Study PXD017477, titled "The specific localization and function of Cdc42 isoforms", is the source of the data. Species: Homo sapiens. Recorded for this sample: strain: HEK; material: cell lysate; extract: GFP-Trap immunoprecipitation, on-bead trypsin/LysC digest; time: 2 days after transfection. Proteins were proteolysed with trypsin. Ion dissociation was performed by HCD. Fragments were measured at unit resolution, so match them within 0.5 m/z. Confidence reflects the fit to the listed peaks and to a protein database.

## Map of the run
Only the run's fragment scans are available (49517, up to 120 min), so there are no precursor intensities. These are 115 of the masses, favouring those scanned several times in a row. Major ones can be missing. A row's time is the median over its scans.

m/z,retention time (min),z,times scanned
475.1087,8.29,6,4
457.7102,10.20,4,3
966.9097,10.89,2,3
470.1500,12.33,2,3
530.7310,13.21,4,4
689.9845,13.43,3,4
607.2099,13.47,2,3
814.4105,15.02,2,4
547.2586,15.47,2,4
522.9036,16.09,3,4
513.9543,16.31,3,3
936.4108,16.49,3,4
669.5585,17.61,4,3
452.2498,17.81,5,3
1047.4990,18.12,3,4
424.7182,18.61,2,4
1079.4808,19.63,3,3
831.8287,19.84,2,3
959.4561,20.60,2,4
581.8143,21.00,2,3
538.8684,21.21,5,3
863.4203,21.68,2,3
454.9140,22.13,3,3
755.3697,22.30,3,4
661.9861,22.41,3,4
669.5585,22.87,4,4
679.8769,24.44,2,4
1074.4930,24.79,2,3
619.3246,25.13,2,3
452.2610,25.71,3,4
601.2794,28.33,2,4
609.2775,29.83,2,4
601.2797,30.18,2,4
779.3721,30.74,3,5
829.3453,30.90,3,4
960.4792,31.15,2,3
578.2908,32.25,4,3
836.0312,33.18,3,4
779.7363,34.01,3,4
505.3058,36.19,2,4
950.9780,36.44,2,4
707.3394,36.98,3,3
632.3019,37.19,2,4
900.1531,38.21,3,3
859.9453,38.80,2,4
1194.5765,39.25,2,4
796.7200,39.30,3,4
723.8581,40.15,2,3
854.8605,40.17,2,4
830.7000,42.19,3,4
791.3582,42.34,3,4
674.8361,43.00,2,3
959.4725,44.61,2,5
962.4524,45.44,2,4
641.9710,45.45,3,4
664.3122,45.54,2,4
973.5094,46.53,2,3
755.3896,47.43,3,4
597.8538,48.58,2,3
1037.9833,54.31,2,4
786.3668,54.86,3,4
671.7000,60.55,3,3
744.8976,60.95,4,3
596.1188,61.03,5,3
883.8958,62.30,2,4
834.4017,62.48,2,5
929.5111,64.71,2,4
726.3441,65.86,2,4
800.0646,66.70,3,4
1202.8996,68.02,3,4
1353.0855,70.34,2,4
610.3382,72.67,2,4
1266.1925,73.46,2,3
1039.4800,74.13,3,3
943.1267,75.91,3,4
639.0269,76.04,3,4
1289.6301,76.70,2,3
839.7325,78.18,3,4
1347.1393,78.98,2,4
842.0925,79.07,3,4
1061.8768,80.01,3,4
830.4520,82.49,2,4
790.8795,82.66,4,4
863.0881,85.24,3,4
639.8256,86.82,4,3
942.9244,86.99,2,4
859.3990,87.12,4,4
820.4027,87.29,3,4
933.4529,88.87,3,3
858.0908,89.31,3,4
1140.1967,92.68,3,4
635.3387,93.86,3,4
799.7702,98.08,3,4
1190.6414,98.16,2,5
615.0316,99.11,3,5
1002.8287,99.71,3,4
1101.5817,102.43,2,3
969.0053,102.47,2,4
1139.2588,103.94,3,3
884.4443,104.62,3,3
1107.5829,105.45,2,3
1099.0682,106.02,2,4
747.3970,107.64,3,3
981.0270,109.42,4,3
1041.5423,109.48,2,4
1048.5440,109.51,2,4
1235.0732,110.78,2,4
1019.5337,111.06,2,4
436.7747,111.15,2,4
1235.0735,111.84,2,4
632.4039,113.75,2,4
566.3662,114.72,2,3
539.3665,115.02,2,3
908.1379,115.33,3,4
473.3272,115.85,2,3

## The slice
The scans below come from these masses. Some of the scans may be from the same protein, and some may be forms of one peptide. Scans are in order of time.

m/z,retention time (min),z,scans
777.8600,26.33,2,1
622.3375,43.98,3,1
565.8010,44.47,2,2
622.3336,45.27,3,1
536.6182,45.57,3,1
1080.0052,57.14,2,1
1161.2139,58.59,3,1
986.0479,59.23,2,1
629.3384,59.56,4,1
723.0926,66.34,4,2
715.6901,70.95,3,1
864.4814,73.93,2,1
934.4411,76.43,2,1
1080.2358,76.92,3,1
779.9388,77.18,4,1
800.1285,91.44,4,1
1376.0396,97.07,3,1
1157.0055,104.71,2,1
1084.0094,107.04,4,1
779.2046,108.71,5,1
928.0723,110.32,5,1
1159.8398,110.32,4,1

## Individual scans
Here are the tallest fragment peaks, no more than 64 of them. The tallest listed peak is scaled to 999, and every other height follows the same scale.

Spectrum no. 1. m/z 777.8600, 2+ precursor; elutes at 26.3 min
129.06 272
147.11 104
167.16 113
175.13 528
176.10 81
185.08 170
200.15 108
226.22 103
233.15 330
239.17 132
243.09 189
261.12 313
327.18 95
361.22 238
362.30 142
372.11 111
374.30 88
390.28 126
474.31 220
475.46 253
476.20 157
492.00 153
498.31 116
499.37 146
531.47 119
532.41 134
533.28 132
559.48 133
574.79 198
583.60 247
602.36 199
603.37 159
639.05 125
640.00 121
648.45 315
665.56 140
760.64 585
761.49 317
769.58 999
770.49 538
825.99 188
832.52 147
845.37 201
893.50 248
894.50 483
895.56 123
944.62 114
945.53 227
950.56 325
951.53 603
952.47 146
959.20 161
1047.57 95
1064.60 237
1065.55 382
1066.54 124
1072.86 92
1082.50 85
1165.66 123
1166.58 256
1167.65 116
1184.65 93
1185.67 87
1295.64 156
Potential peptides:
1. EMETNGPGHQLWR | 99%
Protein: Serine/threonine-protein kinase ATR (ATR, Q13535)
Marked peaks: y1 175.13, y2 361.22, y3 474.31, y4 602.36, y7 893.50, y8 950.56, y9 1064.60, y10 1165.66, y10++ 583.60, b2 261.12, b3 390.28, y9-NH3 1047.57, b2-H2O 243.09, b3-H2O 372.11, a2 233.15, a11 1166.58

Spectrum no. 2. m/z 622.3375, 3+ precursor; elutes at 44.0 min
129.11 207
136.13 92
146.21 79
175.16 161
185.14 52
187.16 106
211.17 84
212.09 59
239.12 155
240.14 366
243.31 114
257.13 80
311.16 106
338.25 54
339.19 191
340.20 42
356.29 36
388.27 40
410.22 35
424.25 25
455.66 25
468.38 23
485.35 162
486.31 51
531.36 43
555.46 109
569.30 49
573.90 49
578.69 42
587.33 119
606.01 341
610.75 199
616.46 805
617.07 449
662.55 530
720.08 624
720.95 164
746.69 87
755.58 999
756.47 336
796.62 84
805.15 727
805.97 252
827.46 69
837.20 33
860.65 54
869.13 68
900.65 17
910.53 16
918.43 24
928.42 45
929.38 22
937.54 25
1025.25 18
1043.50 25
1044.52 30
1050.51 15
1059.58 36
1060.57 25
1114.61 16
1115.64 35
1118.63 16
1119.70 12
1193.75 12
Potential peptides:
1. QQVADLTAQLHELSRR | 99%
Protein: Disheveled-associated activator of morphogenesis 1 (DAAM1, Q9Y4D1)
Marked peaks: y1 175.16, y4 531.36, y7 910.53, y9++ 555.46, y10++ 606.01, y11++ 662.55, y12++ 720.08, y13++ 755.58, y14++ 805.15, y15++ 869.13, b2 257.13, b2++ 129.11, b3 356.29, b8 827.46, y13-H2O++ 746.69, b2-H2O 239.12, b2-NH3 240.14, b3-H2O 338.25, b3-NH3 339.19, b4-NH3 410.22, b9-H2O 937.54, prec-H2O+++ 616.46

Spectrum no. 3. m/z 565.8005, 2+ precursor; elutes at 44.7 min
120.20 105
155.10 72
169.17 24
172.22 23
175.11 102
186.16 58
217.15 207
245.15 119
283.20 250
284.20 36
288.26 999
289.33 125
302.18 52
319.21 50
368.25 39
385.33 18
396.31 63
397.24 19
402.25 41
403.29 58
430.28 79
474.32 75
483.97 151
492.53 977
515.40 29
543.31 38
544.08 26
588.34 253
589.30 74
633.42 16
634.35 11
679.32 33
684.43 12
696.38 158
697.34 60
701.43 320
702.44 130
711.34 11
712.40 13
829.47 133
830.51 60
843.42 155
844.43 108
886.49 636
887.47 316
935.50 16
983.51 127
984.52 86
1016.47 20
Potential peptides:
1. FPGQLNADLR | 99%
Protein: Tubulin beta chain (TUBB, P07437) (or a close relative)
Marked peaks: y1 175.11, y2 288.26, y3 403.29, y4 474.32, y5 588.34, y6 701.43, y7 829.47, y8 886.49, y9 983.51, y9++ 492.53, b2 245.15, b3 302.18, b4 430.28, b5 543.31, b8 843.42, y6-NH3 684.43, b7-NH3 711.34, a2 217.15, a4 402.25, a5 515.40, y5 iso1 589.30, y6 iso1 702.44, y7 iso1 830.51, b8 iso1 844.43, y8 iso1 887.47, y9 iso1 984.52

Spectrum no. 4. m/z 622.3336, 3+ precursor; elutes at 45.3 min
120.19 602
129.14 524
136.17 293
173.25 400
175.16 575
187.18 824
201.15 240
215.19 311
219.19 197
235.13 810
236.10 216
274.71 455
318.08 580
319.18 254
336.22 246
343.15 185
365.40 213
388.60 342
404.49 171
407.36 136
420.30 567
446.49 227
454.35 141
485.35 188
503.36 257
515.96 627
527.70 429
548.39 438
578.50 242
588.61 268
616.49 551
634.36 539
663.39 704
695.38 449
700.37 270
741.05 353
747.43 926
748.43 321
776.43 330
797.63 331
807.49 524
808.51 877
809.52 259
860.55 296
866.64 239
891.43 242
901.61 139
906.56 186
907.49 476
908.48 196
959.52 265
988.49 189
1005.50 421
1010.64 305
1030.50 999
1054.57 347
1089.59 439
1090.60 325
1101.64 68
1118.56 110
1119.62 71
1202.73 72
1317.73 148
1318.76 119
Potential peptides:
1. TRFQTLINDLDKSTGR | 99%
Protein: Disheveled-associated activator of morphogenesis 1 (DAAM1, Q9Y4D1)
Marked peaks: y1 175.16, y4 420.30, y5 548.39, y5++ 274.71, y6 663.39, y7 776.43, y8 891.43, y8++ 446.49, y9 1005.50, y9++ 503.36, y9+++ 336.22, y10 1118.56, b5 634.36, b6 747.43, b7 860.55, b9 1089.59, b10 1202.73, b11 1317.73, y9-NH3 988.49, y10-NH3 1101.64, immonium F 120.19, b6 iso1 748.43, b9 iso1 1090.60, y10 iso1 1119.62, b11 iso1 1318.76

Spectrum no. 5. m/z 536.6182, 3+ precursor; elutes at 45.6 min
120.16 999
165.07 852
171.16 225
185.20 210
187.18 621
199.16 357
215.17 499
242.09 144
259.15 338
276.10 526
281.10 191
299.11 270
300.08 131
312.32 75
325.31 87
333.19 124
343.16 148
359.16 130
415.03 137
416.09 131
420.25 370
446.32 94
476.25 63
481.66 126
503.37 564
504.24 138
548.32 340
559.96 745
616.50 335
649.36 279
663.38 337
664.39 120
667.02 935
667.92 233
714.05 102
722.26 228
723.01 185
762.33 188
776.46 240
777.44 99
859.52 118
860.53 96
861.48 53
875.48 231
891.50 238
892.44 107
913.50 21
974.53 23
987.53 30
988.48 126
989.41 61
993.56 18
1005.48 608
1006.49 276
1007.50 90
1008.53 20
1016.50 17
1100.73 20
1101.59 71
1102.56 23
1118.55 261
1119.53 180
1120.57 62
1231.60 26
Compared with scan 4, this peptide measures about 257.15 Da lighter. The peaks in common include scan 4's y5, y6, y7, y8, y8++, y9, y9++ and y10.
Potential peptides:
1. FQTLINDLDKSTGR | 99%
Protein: Disheveled-associated activator of morphogenesis 1 (DAAM1, Q9Y4D1)
Marked peaks: y3 333.19, y4 420.25, y5 548.32, y6 663.38, y7 776.46, y8 891.50, y8++ 446.32, y9 1005.48, y9++ 503.37, y10 1118.55, y10++ 559.96, y11 1231.60, y11++ 616.50, y12++ 667.02, b2 276.10, y2-NH3 215.17, y9-H2O 987.53, y9-NH3 988.48, y10-NH3 1101.59, b2-NH3 259.15, b3-H2O 359.16, immonium F 120.16, y6 iso1 664.39, y7 iso1 777.44, y8 iso1 892.44, y9-NH3 iso1 989.41, y9 iso1 1006.49, y10-NH3 iso1 1102.56, y10 iso1 1119.53

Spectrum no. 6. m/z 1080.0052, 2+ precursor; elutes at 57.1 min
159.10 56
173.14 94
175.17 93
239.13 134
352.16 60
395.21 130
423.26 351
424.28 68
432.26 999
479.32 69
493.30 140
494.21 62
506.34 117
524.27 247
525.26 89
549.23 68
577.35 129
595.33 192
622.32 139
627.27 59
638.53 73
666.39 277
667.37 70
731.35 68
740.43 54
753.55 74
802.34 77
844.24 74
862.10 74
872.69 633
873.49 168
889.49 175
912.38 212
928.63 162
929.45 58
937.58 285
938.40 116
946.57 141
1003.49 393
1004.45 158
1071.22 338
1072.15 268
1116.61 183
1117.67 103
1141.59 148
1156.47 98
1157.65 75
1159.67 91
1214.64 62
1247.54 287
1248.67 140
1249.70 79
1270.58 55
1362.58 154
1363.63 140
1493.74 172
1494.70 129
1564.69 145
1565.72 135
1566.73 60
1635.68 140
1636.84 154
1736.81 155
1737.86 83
Potential peptides:
1. TAIHTAAMDMLGGPGIESQCR | 90%
Protein: Hydroxysteroid dehydrogenase-like protein 2 (HSDL2, Q6YN16)
Marked peaks: y1 175.17, y4 493.30, y5 622.32, y8 889.49, y9 946.57, y10 1003.49, y11 1116.61, y12 1247.54, y13 1362.58, y14 1493.74, y15 1564.69, y16 1635.68, y17 1736.81, y18++ 937.58, b2 173.14, b4 423.26, b5 524.27, b6 595.33, b7 666.39, b9 912.38, b11 1156.47, b13 1270.58, y18-H2O++ 928.63, b5-H2O 506.34, b6-H2O 577.35, a4 395.21, a7 638.53, prec-H2O++ 1071.22, b4 iso1 424.28, y4 iso1 494.21, b5 iso1 525.26, b7 iso1 667.37, y10 iso1 1004.45, y11 iso1 1117.67, b11 iso1 1157.65, y12 iso1 1248.67, y13 iso1 1363.63, y14 iso1 1494.70, y15 iso1 1565.72, y16 iso1 1636.84, y17 iso1 1737.86

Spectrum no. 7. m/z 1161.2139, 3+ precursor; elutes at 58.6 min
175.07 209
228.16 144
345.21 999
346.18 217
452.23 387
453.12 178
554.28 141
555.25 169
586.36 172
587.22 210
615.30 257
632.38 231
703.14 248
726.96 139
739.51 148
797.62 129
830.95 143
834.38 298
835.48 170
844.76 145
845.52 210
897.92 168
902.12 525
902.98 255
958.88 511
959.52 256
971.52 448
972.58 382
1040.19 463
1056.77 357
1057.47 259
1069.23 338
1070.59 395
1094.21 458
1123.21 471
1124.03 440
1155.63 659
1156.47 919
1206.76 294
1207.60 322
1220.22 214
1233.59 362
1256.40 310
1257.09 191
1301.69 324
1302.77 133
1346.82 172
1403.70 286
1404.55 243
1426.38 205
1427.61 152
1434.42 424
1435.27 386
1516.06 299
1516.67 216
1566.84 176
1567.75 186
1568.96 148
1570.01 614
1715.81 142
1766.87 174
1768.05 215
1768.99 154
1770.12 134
Potential peptides:
1. DAQHYGGWEHRDVHNIYGLYVHMATADGLR | 99%
Protein: Neutral alpha-glucosidase AB (GANAB, Q14697)
Marked peaks: y1 175.07, y3 345.21, y6 632.38, y8 834.38, y9 971.52, y10 1070.59, y11 1233.59, y12 1346.82, y13 1403.70, y14 1566.84, y16++ 897.92, y25++ 1434.42, y26++ 1516.06, y27+++ 1056.77, y29+++ 1123.21, b4 452.23, b5 615.30, b12++ 726.96, b14++ 844.76, b15++ 902.12, b16++ 958.88, b17++ 1040.19, b20++ 1206.76, b21++ 1256.40, a5 587.22, y8 iso1 835.48, y13 iso1 1404.55, y14 iso1 1567.75

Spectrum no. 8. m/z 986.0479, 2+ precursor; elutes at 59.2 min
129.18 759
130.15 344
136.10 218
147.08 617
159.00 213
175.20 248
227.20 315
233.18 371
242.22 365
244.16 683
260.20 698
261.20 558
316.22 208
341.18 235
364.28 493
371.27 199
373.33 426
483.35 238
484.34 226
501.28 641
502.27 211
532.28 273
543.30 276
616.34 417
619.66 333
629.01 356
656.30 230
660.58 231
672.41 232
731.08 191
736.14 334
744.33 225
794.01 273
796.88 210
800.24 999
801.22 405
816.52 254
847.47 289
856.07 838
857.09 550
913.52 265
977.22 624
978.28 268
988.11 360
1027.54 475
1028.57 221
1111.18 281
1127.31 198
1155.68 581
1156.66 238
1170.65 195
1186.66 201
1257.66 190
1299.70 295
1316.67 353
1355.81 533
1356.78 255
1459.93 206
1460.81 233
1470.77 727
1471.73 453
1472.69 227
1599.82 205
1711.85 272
Potential peptides:
1. SRSVIEQGGIQTVDQLIK | 99%
Protein: Programmed cell death 6-interacting protein (PDCD6IP, Q8WUM4)
Marked peaks: y1 147.08, y2 260.20, y3 373.33, y4 501.28, y5 616.34, y7 816.52, y12 1299.70, b2 244.16, b5 543.30, b6 672.41, b10 1027.54, b11 1155.68, b12++ 629.01, b13 1355.81, b14 1470.77, b14++ 736.14, b16 1711.85, y1-H2O 129.18, y2-H2O 242.22, y4-H2O 483.35, b2-NH3 227.20, b7 or b15++ 800.24, prec-H2O++ 977.22, y4 iso1 502.27, b10 iso1 1028.57, b11 iso1 1156.66, b13 iso1 1356.78, b14 iso1 1471.73

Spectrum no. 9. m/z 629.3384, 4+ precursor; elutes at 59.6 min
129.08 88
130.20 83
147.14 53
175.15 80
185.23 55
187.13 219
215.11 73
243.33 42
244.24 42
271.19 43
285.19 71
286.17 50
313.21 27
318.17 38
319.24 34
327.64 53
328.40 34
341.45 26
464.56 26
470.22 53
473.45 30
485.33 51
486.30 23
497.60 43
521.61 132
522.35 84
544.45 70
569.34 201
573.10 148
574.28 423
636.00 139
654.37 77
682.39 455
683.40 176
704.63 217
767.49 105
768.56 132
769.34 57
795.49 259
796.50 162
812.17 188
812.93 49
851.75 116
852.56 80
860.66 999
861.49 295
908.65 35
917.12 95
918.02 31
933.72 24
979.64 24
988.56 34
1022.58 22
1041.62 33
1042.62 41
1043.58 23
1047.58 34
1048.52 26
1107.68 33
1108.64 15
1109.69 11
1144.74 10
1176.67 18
Potential peptides:
1. REPWLLPSQHNDIIRDALGQR | 99%
Protein: Neutral alpha-glucosidase AB (GANAB, Q14697)
Marked peaks: y1 175.15, y4 473.45, y5 544.45, y9 1041.62, y9++ 521.61, y11++ 636.00, y12++ 704.63, y13++ 768.56, y14++ 812.17, y15++ 860.66, y15+++ 574.28, y16++ 917.12, b4 569.34, b5 682.39, b6 795.49, b8 979.64, b9 1107.68, y15-H2O++ 851.75, a1 129.08, a6 767.49, b5 iso1 683.40, b6 iso1 796.50, b9 iso1 1108.64

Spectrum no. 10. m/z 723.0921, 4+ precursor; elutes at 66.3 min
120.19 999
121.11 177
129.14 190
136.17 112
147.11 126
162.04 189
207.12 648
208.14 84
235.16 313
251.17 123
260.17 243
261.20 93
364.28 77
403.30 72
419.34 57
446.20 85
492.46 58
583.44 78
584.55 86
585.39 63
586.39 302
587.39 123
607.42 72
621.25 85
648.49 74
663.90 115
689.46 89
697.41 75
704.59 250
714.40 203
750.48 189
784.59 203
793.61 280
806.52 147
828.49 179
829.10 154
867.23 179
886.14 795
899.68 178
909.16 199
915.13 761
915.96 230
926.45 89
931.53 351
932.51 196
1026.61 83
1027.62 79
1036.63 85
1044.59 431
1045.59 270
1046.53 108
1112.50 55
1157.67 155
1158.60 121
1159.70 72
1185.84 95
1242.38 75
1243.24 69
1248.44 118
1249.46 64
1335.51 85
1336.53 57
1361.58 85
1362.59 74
Potential peptides:
1. FSGDLDDQTCREDLHILFSNHGEIK | 90%
Protein: Lupus La protein (SSB, P05455)
Marked peaks: y1 147.11, y2 260.17, y4 446.20, y5 583.44, y6 697.41, y7 784.59, y8 931.53, y9 1044.59, y10 1157.67, y12++ 704.59, y18+++ 714.40, y20++ 1185.84, y23+++ 886.14, b2 235.16, b7 750.48, y1-H2O 129.14, y9-H2O 1026.61, a2 207.12, y21+++ or b22-H2O+++ 828.49, b15++ or y22+++ 867.23, y24+++ or b24+++ 915.13, immonium F 120.19, y8 iso1 932.51, y9 iso1 1045.59, y10 iso1 1158.60

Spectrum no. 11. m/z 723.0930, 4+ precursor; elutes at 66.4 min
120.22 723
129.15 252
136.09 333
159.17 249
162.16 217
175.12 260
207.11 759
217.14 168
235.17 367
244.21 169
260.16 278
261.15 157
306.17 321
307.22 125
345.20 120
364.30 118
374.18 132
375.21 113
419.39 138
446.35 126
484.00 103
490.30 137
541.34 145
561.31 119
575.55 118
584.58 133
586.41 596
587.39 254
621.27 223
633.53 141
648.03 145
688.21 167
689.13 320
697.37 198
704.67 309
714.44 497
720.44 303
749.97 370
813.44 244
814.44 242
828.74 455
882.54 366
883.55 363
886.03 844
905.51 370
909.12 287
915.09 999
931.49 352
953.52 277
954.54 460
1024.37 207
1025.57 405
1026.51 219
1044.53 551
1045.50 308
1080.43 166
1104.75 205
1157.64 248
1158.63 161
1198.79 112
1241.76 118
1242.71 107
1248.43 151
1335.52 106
Same precursor as scan 10 and at about the same time. The peaks in common include scan 10's y4, y6, y8, y9, y10, y12++, y18+++ and y23+++.
Potential peptides:
1. FSGDLDDQTCREDLHILFSNHGEIK | 90%
Protein: Lupus La protein (SSB, P05455)
Marked peaks: y2 260.16, y4 446.35, y6 697.37, y8 931.49, y9 1044.53, y10 1157.64, y12++ 704.67, y18+++ 714.44, y21+++ 828.74, y23+++ 886.03, b2 235.17, b9++ 490.30, y1-H2O 129.15, b2-H2O 217.14, a2 207.11, y24+++ or b24+++ 915.09, immonium F 120.22, y9 iso1 1045.50, y10 iso1 1158.63

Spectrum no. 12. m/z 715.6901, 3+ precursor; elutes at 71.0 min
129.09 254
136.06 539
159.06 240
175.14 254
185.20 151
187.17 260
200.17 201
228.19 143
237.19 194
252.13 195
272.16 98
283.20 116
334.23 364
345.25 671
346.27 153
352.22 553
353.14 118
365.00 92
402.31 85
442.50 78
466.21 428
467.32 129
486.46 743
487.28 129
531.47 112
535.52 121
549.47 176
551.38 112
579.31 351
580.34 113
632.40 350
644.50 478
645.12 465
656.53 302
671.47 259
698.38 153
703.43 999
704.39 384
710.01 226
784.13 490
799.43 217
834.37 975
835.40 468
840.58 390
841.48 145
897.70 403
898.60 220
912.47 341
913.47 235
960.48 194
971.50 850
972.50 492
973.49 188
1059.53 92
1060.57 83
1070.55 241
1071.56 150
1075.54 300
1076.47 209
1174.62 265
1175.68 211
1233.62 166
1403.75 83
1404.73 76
Compared with scan 7, the neutral mass is about 1336.57 Da lighter. Shared peaks include scan 7's y3, y6, y8, y9, y10, y11, y13 and y16++.
Potential peptides:
1. DVHNIYGLYVHMATADGLR | 99%
Protein: Neutral alpha-glucosidase AB (GANAB, Q14697)
Marked peaks: y1 175.14, y3 345.25, y6 632.40, y7 703.43, y8 834.37, y9 971.50, y9++ 486.46, y10 1070.55, y11 1233.62, y13 1403.75, y14++ 784.13, y15++ 840.58, y16++ 897.70, y17+++ 644.50, b3 352.22, b4 466.21, b5 579.31, b7 799.43, b8 912.47, b9 1075.54, b10 1174.62, b11++ 656.53, a2 187.17, prec-H2O+++ 710.01, immonium Y 136.06, b3 iso1 353.14, b4 iso1 467.32, b5 iso1 580.34, y7 iso1 704.39, y8 iso1 835.40, b8 iso1 913.47, y9 iso1 972.50, y10 iso1 1071.56, b9 iso1 1076.47, b10 iso1 1175.68, y13 iso1 1404.73

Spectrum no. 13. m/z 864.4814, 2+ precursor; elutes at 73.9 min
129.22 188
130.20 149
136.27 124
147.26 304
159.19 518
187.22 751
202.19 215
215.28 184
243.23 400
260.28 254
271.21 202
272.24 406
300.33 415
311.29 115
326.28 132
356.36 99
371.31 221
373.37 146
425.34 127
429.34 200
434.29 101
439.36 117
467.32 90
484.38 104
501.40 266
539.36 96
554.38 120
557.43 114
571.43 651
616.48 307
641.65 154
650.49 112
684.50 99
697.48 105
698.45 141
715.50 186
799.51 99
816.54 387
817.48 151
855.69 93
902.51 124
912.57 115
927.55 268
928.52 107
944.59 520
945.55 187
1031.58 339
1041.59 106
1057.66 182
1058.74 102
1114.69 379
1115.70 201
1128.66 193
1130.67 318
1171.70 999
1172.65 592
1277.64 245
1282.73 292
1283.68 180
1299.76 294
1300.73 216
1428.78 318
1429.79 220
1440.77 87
Against scan 8, this peptide measures about 243.13 Da lighter. Recurring here: scan 8's y1, y2, y3, y4, y5, y7 and y12. Shifted by that mass: that scan's b5 to 300.33 (b3 here), b6 to 429.34 (b4 here), b11 to 912.57 (b9 here).
Potential peptides:
1. SVIEQGGIQTVDQLIK | 99%
Protein: Programmed cell death 6-interacting protein (PDCD6IP, Q8WUM4)
Marked peaks: y1 147.26, y2 260.28, y3 373.37, y4 501.40, y5 616.48, y6 715.50, y7 816.54, y8 944.59, y9 1057.66, y10 1114.69, y11 1171.70, y12 1299.76, y12++ 650.49, y13 1428.78, b2 187.22, b3 300.33, b4 429.34, b5 557.43, b9 912.57, y1-H2O 129.22, y2-NH3 243.23, y3-NH3 356.36, y4-NH3 484.38, y6-H2O 697.48, y6-NH3 698.45, y7-NH3 799.51, y8-NH3 927.55, y12-NH3 1282.73, b5-H2O 539.36, a2 159.19, a3 272.24, prec-H2O++ 855.69, y7 iso1 817.48, y8-NH3 iso1 928.52, y8 iso1 945.55, y9 iso1 1058.74, y10 iso1 1115.70, y11 iso1 1172.65, y12-NH3 iso1 1283.68, y12 iso1 1300.73, y13 iso1 1429.79

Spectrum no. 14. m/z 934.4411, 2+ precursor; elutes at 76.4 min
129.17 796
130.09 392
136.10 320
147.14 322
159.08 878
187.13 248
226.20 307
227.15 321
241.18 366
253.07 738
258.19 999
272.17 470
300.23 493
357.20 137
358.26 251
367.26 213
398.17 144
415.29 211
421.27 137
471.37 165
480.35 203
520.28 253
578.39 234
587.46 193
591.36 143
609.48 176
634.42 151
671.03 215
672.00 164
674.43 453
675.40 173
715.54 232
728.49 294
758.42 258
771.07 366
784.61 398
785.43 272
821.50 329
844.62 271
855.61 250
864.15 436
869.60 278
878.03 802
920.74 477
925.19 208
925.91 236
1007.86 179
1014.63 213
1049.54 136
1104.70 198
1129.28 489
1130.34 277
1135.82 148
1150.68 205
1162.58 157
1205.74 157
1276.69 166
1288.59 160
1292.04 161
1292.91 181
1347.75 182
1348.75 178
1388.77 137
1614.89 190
Potential peptides: no reliable match

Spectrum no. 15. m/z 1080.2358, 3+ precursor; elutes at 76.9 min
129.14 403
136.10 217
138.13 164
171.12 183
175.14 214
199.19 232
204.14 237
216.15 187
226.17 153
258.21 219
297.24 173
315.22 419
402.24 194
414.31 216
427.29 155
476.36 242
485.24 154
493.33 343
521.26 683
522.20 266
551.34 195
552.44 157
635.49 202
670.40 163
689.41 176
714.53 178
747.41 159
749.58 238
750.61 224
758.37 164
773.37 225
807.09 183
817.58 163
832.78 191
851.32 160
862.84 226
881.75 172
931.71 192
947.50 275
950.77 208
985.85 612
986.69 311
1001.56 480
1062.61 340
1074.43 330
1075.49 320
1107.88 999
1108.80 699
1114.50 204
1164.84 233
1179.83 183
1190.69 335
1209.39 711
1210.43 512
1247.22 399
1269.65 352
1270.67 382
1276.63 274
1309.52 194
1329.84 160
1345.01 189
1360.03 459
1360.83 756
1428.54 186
Potential peptides:
1. LAQAHPAGPPTLDPVNDLQLKDMSVVEGGLR | 90%
Protein: Superkiller complex protein 2 (SKIC2, Q15477)
Marked peaks: y1 175.14, y4 402.24, y9 947.50, y10 1062.61, y11 1190.69, y18++ 985.85, y23++ 1247.22, y26++ 1360.03, y27++ 1428.54, b5 521.26, b7 689.41, b13 1269.65, b13++ 635.49, a5 493.33, prec-H2O+++ 1074.43, b5 iso1 522.20

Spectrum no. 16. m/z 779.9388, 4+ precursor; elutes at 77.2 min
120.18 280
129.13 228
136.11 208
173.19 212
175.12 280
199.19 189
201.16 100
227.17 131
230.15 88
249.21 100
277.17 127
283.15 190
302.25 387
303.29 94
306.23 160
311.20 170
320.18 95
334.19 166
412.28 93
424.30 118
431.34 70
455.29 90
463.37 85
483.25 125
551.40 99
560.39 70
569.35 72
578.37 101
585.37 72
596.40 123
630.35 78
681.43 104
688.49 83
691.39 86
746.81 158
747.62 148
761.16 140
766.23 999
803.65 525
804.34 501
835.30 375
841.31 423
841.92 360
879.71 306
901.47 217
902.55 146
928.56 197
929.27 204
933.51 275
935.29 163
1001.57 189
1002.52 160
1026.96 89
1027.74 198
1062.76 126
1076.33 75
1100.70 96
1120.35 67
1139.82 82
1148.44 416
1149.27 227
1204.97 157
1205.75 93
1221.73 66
Potential peptides:
1. ATFYLLIGNANAAKPDLDKVISLKEANVK | 99%
Protein: Mitochondrial import receptor subunit TOM70 (TOMM70, O94826)
Marked peaks: y4 431.34, y5 560.39, y6 688.49, y9 1001.57, y10 1100.70, y15++ 835.30, y20++ 1062.76, y22++ 1148.44, y22+++ 766.23, y23++ 1204.97, y23+++ 803.65, y24+++ 841.31, y26+++ 933.51, b2 173.19, b3 320.18, b4 483.25, b5 596.40, b8 879.71, y1-H2O 129.13, b3-H2O 302.25, b5-H2O 578.37, b6-H2O 691.39, a4 455.29, a6 681.43, a12 1221.73, immonium F 120.18, immonium Y 136.11

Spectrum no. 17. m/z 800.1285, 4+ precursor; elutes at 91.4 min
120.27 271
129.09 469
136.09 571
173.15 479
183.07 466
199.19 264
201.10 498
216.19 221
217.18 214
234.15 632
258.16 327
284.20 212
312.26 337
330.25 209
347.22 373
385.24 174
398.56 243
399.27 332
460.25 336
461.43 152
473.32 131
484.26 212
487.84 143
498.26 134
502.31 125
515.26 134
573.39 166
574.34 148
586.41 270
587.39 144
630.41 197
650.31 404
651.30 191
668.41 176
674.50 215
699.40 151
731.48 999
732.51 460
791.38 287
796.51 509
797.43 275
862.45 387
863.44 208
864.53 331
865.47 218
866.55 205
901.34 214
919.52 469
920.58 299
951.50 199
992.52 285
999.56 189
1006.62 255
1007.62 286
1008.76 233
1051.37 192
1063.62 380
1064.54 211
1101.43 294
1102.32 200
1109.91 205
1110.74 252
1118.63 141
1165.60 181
Potential peptides:
1. EAESCDCLQGFQLTHSLGGGTGSGMGTLLISK | 45%
2. EAESCDCLQGFQLTHSLGGGTGSGMGTLLLSK | 45%
Protein: Tubulin beta chain (TUBB, P07437) (or a close relative)
Marked peaks, assuming the first: y2 234.15, y3 347.22, y4 460.25, y5 573.39, y6 674.50, y7 731.48, y8 862.45, y9 919.52, y10 1006.62, y11 1063.62, y15++ 668.41, b2 201.10, y1-H2O 129.09, b2-H2O 183.07, a2 173.15, y3-NH3 or b3 330.25, y7 iso1 732.51, y8 iso1 863.44, y9 iso1 920.58, y11 iso1 1064.54

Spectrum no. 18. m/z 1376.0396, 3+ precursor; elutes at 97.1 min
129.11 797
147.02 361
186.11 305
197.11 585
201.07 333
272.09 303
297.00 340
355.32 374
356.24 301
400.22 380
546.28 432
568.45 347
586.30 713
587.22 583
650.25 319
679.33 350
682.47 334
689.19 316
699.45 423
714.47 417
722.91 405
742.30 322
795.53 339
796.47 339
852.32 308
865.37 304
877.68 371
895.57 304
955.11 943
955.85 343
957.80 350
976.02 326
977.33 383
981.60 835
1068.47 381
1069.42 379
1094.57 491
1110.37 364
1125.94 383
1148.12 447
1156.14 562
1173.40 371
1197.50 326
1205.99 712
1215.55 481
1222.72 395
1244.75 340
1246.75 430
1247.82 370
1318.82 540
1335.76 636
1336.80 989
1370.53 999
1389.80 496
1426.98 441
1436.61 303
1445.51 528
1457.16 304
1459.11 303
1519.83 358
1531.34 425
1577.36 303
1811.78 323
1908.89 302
Potential peptides:
1. KIIPTLEEGLQLPSPTATSQLPLESDAVECLNYQHYK | 90%
Protein: Heterogeneous nuclear ribonucleoprotein K (HNRNPK, P61978)
Marked peaks: y1 147.02, y6 852.32, y8 1068.47, y9 1197.50, y15 1811.78, y16 1908.89, y16++ 955.11, b3 355.32, b7 795.53, b9 981.60, b10 1094.57, b11 1222.72, b12 1335.76, b14 1519.83, y1-H2O 129.11

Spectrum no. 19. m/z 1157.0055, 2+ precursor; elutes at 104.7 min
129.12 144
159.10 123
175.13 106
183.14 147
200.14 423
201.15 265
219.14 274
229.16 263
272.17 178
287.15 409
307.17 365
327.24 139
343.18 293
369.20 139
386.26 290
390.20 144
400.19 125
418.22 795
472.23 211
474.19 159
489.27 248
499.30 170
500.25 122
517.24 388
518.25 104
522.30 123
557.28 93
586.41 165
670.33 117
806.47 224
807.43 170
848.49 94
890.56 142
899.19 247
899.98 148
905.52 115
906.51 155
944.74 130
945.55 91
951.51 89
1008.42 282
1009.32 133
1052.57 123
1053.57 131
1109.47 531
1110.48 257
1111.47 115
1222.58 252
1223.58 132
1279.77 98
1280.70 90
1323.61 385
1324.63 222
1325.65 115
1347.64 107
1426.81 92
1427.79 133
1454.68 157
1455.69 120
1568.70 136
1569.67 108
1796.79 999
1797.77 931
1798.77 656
Potential peptides:
1. MSAQVPMNMTITGCMMTFYR | 90%
Protein: Sideroflexin-1 (SFXN1, Q9H9B4)
Marked peaks: y1 175.13, y4 586.41, y6 848.49, y7 951.51, y8 1008.42, y9 1109.47, y10 1222.58, y11 1323.61, y12 1454.68, y13 1568.70, y15 1796.79, y15++ 899.19, b2 219.14, b4 418.22, b5 517.24, b3-H2O 272.17, b4-H2O 400.19, b5-H2O 499.30, a4 390.20, a5 489.27, b5 iso1 518.25, y8 iso1 1009.32, y9 iso1 1110.48, y10 iso1 1223.58, y11 iso1 1324.63, y12 iso1 1455.69, y13 iso1 1569.67, y15 iso1 1797.77

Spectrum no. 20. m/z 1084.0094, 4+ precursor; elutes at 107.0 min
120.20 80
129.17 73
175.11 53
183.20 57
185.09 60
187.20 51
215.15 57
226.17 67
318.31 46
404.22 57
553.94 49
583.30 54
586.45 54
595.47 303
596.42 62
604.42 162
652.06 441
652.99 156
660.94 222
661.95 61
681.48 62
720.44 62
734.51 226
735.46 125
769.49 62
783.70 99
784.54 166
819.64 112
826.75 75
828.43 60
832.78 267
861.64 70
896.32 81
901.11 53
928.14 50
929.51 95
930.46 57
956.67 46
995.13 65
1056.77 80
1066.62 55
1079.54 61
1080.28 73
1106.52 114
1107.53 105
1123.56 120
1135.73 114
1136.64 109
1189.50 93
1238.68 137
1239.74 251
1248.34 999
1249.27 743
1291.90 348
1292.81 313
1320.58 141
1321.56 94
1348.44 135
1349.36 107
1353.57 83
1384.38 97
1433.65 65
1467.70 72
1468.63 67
Potential peptides:
1. SSECMKDDPITLFVALSPQGTAQ[+0.9840]GELFLDDGHTFNYQTR | 55%
2. SSECMKDDPITLFVALSPQ[+0.9840]GTAQGELFLDDGHTFNYQTR | 20%
3. SSECMKDDPITLFVALSPQGTAQGELFLDDGHTFNYQTR at M+1 | 5%
Protein: Neutral alpha-glucosidase AB (GANAB, Q14697)
Marked peaks, assuming the first: y3 404.22, y5 681.48, y6 828.43, y7 929.51, y8 1066.62, y9 1123.56, y10 1238.68, y11 1353.57, y22++ 1248.34, y22+++ 832.78, y23++ 1291.90, y24++ 1348.44, y25++ 1384.38, y26++ 1433.65, b8 896.32, b10 1106.52, b10++ 553.94, b11++ 604.42, b12 1320.58, b12++ 660.94, b13 1467.70, b13++ 734.51, b15++ 819.64, b11-H2O 1189.50, b11-H2O++ 595.47, b12-H2O++ 652.06, b32+++ or y20++ 1135.73, b24++ or y22-H2O++ 1239.74, immonium F 120.20, y7 iso1 930.46, b12 iso1 1321.56, b13 iso1 1468.63

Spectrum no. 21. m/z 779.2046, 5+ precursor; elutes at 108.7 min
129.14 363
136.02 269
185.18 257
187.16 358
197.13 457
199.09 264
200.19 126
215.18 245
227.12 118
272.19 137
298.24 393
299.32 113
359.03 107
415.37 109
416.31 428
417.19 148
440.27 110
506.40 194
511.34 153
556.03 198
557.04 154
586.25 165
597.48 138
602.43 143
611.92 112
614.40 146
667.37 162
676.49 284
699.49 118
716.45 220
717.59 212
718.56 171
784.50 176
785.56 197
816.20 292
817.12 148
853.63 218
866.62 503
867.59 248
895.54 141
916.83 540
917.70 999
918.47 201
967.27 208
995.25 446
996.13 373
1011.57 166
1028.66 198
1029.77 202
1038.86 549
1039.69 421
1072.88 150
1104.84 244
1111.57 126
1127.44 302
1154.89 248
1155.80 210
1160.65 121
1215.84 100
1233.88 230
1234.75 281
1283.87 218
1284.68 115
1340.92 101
Potential peptides:
1. LTTPTYGDLNHLVSATMSGVTTCLRFPGQLNADLRK at M+1 | 40%
Protein: Tubulin beta chain (TUBB, P07437) (or a close relative), if the peptide is right
Marked peaks: y3 416.31, y5 602.43, y6 716.45, y7++ 415.37, y10 1111.57, y14++ 816.20, y15++ 866.62, y18++ 995.25, y19++ 1038.86, y21++ 1154.89, y23++ 1233.88, y32+++ 1160.65, b2 215.18, y1-H2O 129.14, b2-H2O 197.13, b3-H2O 298.24, a2 187.16, y19-H2O++ or b20++ 1029.77, immonium Y 136.02, y3 iso1 417.19

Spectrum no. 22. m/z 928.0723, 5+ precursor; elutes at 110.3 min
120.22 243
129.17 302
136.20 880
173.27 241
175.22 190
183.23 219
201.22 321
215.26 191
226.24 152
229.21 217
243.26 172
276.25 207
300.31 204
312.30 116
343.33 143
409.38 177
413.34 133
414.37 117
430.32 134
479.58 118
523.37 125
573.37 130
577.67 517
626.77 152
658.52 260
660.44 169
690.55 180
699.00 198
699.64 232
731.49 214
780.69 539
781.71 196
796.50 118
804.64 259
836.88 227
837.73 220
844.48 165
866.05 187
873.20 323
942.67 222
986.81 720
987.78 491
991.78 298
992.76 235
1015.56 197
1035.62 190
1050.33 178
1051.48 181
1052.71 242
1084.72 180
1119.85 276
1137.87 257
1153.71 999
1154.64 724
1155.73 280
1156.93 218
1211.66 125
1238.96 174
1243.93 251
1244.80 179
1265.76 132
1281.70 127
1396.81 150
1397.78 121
Potential peptides:
1. VTEGGEPYRLYNLDVFQYELYNPMALYGSVPVLLAHNPHR at M+1 | 95%
Protein: Neutral alpha-glucosidase AB (GANAB, Q14697)
Marked peaks: y1 175.22, y2 312.30, y3 409.38, y4 523.37, y5 660.44, y6 731.49, y7 844.48, y10 1153.71, y10++ 577.67, y13 1396.81, y13++ 699.00, y14++ 780.69, y18++ 986.81, b2 201.22, b6 573.37, b11 1265.76, b12++ 690.55, b14++ 804.64, b17++ 991.78, b19++ 1137.87, a2 173.27, immonium F 120.22, immonium Y 136.20, y10 iso1 1154.64, y13 iso1 1397.78

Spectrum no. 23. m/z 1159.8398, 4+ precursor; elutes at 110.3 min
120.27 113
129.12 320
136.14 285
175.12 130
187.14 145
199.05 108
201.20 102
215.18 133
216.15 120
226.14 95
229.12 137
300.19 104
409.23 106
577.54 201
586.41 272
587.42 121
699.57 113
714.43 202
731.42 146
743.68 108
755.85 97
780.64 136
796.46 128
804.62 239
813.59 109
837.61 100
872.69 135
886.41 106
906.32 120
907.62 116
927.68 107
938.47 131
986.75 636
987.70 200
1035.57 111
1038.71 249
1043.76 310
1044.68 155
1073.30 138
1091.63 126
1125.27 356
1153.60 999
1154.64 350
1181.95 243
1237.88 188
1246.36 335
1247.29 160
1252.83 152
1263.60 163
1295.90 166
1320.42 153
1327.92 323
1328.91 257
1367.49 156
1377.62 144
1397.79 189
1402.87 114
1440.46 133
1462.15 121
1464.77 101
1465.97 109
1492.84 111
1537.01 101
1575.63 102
Potential peptides:
1. VTEGGEPYRLYNLDVFQYELYNPMALYGSVPVLLAHNPHR at M+1 | 80%
2. VTEGGEPYRLYNLDVFQYELYNPMALYGSVPVLLAHN[Deamidated]PHR | 10%
Protein: Neutral alpha-glucosidase AB (GANAB, Q14697)
Marked peaks, assuming the first: y1 175.12, y3 409.23, y6 731.42, y10 1153.60, y10++ 577.54, y11 1252.83, y14++ 780.64, y16++ 872.69, y18++ 986.75, y19++ 1043.76, y20++ 1125.27, y21++ 1181.95, y22++ 1246.36, y23++ 1327.92, b2 201.20, b13 1492.84, b14++ 804.62, b16++ 927.68, b18++ 1073.30, y6-NH3 714.43, immonium F 120.27, immonium Y 136.14, y10 iso1 1154.64

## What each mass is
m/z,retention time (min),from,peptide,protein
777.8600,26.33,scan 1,EMETNGPGHQLWR,ATR
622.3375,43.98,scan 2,QQVADLTAQLHELSRR,DAAM1
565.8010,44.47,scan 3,FPGQLNADLR,TUBB (or a close relative)
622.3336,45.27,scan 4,TRFQTLINDLDKSTGR,DAAM1
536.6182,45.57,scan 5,FQTLINDLDKSTGR,DAAM1
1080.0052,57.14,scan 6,TAIHTAAMDMLGGPGIESQCR,HSDL2
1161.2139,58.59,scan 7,DAQHYGGWEHRDVHNIYGLYVHMATADGLR,GANAB
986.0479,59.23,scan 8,SRSVIEQGGIQTVDQLIK,PDCD6IP
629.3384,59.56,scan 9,REPWLLPSQHNDIIRDALGQR,GANAB
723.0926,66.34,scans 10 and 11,FSGDLDDQTCREDLHILFSNHGEIK,SSB
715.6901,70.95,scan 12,DVHNIYGLYVHMATADGLR,GANAB
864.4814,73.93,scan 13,SVIEQGGIQTVDQLIK,PDCD6IP
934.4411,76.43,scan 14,unknown,-
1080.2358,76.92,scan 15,LAQAHPAGPPTLDPVNDLQLKDMSVVEGGLR,SKIC2
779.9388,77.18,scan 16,ATFYLLIGNANAAKPDLDKVISLKEANVK,TOMM70
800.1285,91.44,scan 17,EAESCDCLQGFQLTHSLGGGTGSGMGTLLISK (I or L uncertain),TUBB (or a close relative)
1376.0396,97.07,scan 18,KIIPTLEEGLQLPSPTATSQLPLESDAVECLNYQHYK,HNRNPK
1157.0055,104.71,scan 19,MSAQVPMNMTITGCMMTFYR,SFXN1
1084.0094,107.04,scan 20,SSECMKDDPITLFVALSPQGTAQ[+0.9840]GELFLDDGHTFNYQTR (modification uncertain),GANAB
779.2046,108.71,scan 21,LTTPTYGDLNHLVSATMSGVTTCLRFPGQLNADLRK at M+1 (only a guess),"TUBB (or a close relative), if the peptide is right"
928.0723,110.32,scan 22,VTEGGEPYRLYNLDVFQYELYNPMALYGSVPVLLAHNPHR at M+1,GANAB
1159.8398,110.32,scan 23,VTEGGEPYRLYNLDVFQYELYNPMALYGSVPVLLAHNPHR at M+1 (uncertain),GANAB

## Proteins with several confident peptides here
- Scans 2, 4 and 5: 3 peptides of Disheveled-associated activator of morphogenesis 1 (DAAM1, Q9Y4D1). These scans cover residues 255-270 and 506-521 of its 1078 residues.
- Scans 3 and 17: 2 peptides of Tubulin beta chain (TUBB, P07437). These scans cover residues 123-154 and 242-251 of its 444 residues. Each could also come from a close relative. Scan 21 may belong here too.
- Scans 7, 9, 12, 20, 22 and 23: 5 peptides of Neutral alpha-glucosidase AB (GANAB, Q14697). These scans cover residues 270-309, 559-588, 684-704 and 819-857 of its 944 residues.
- Scans 8 and 13: 2 peptides of Programmed cell death 6-interacting protein (PDCD6IP, Q8WUM4). These scans cover residues 421-438 of its 868 residues.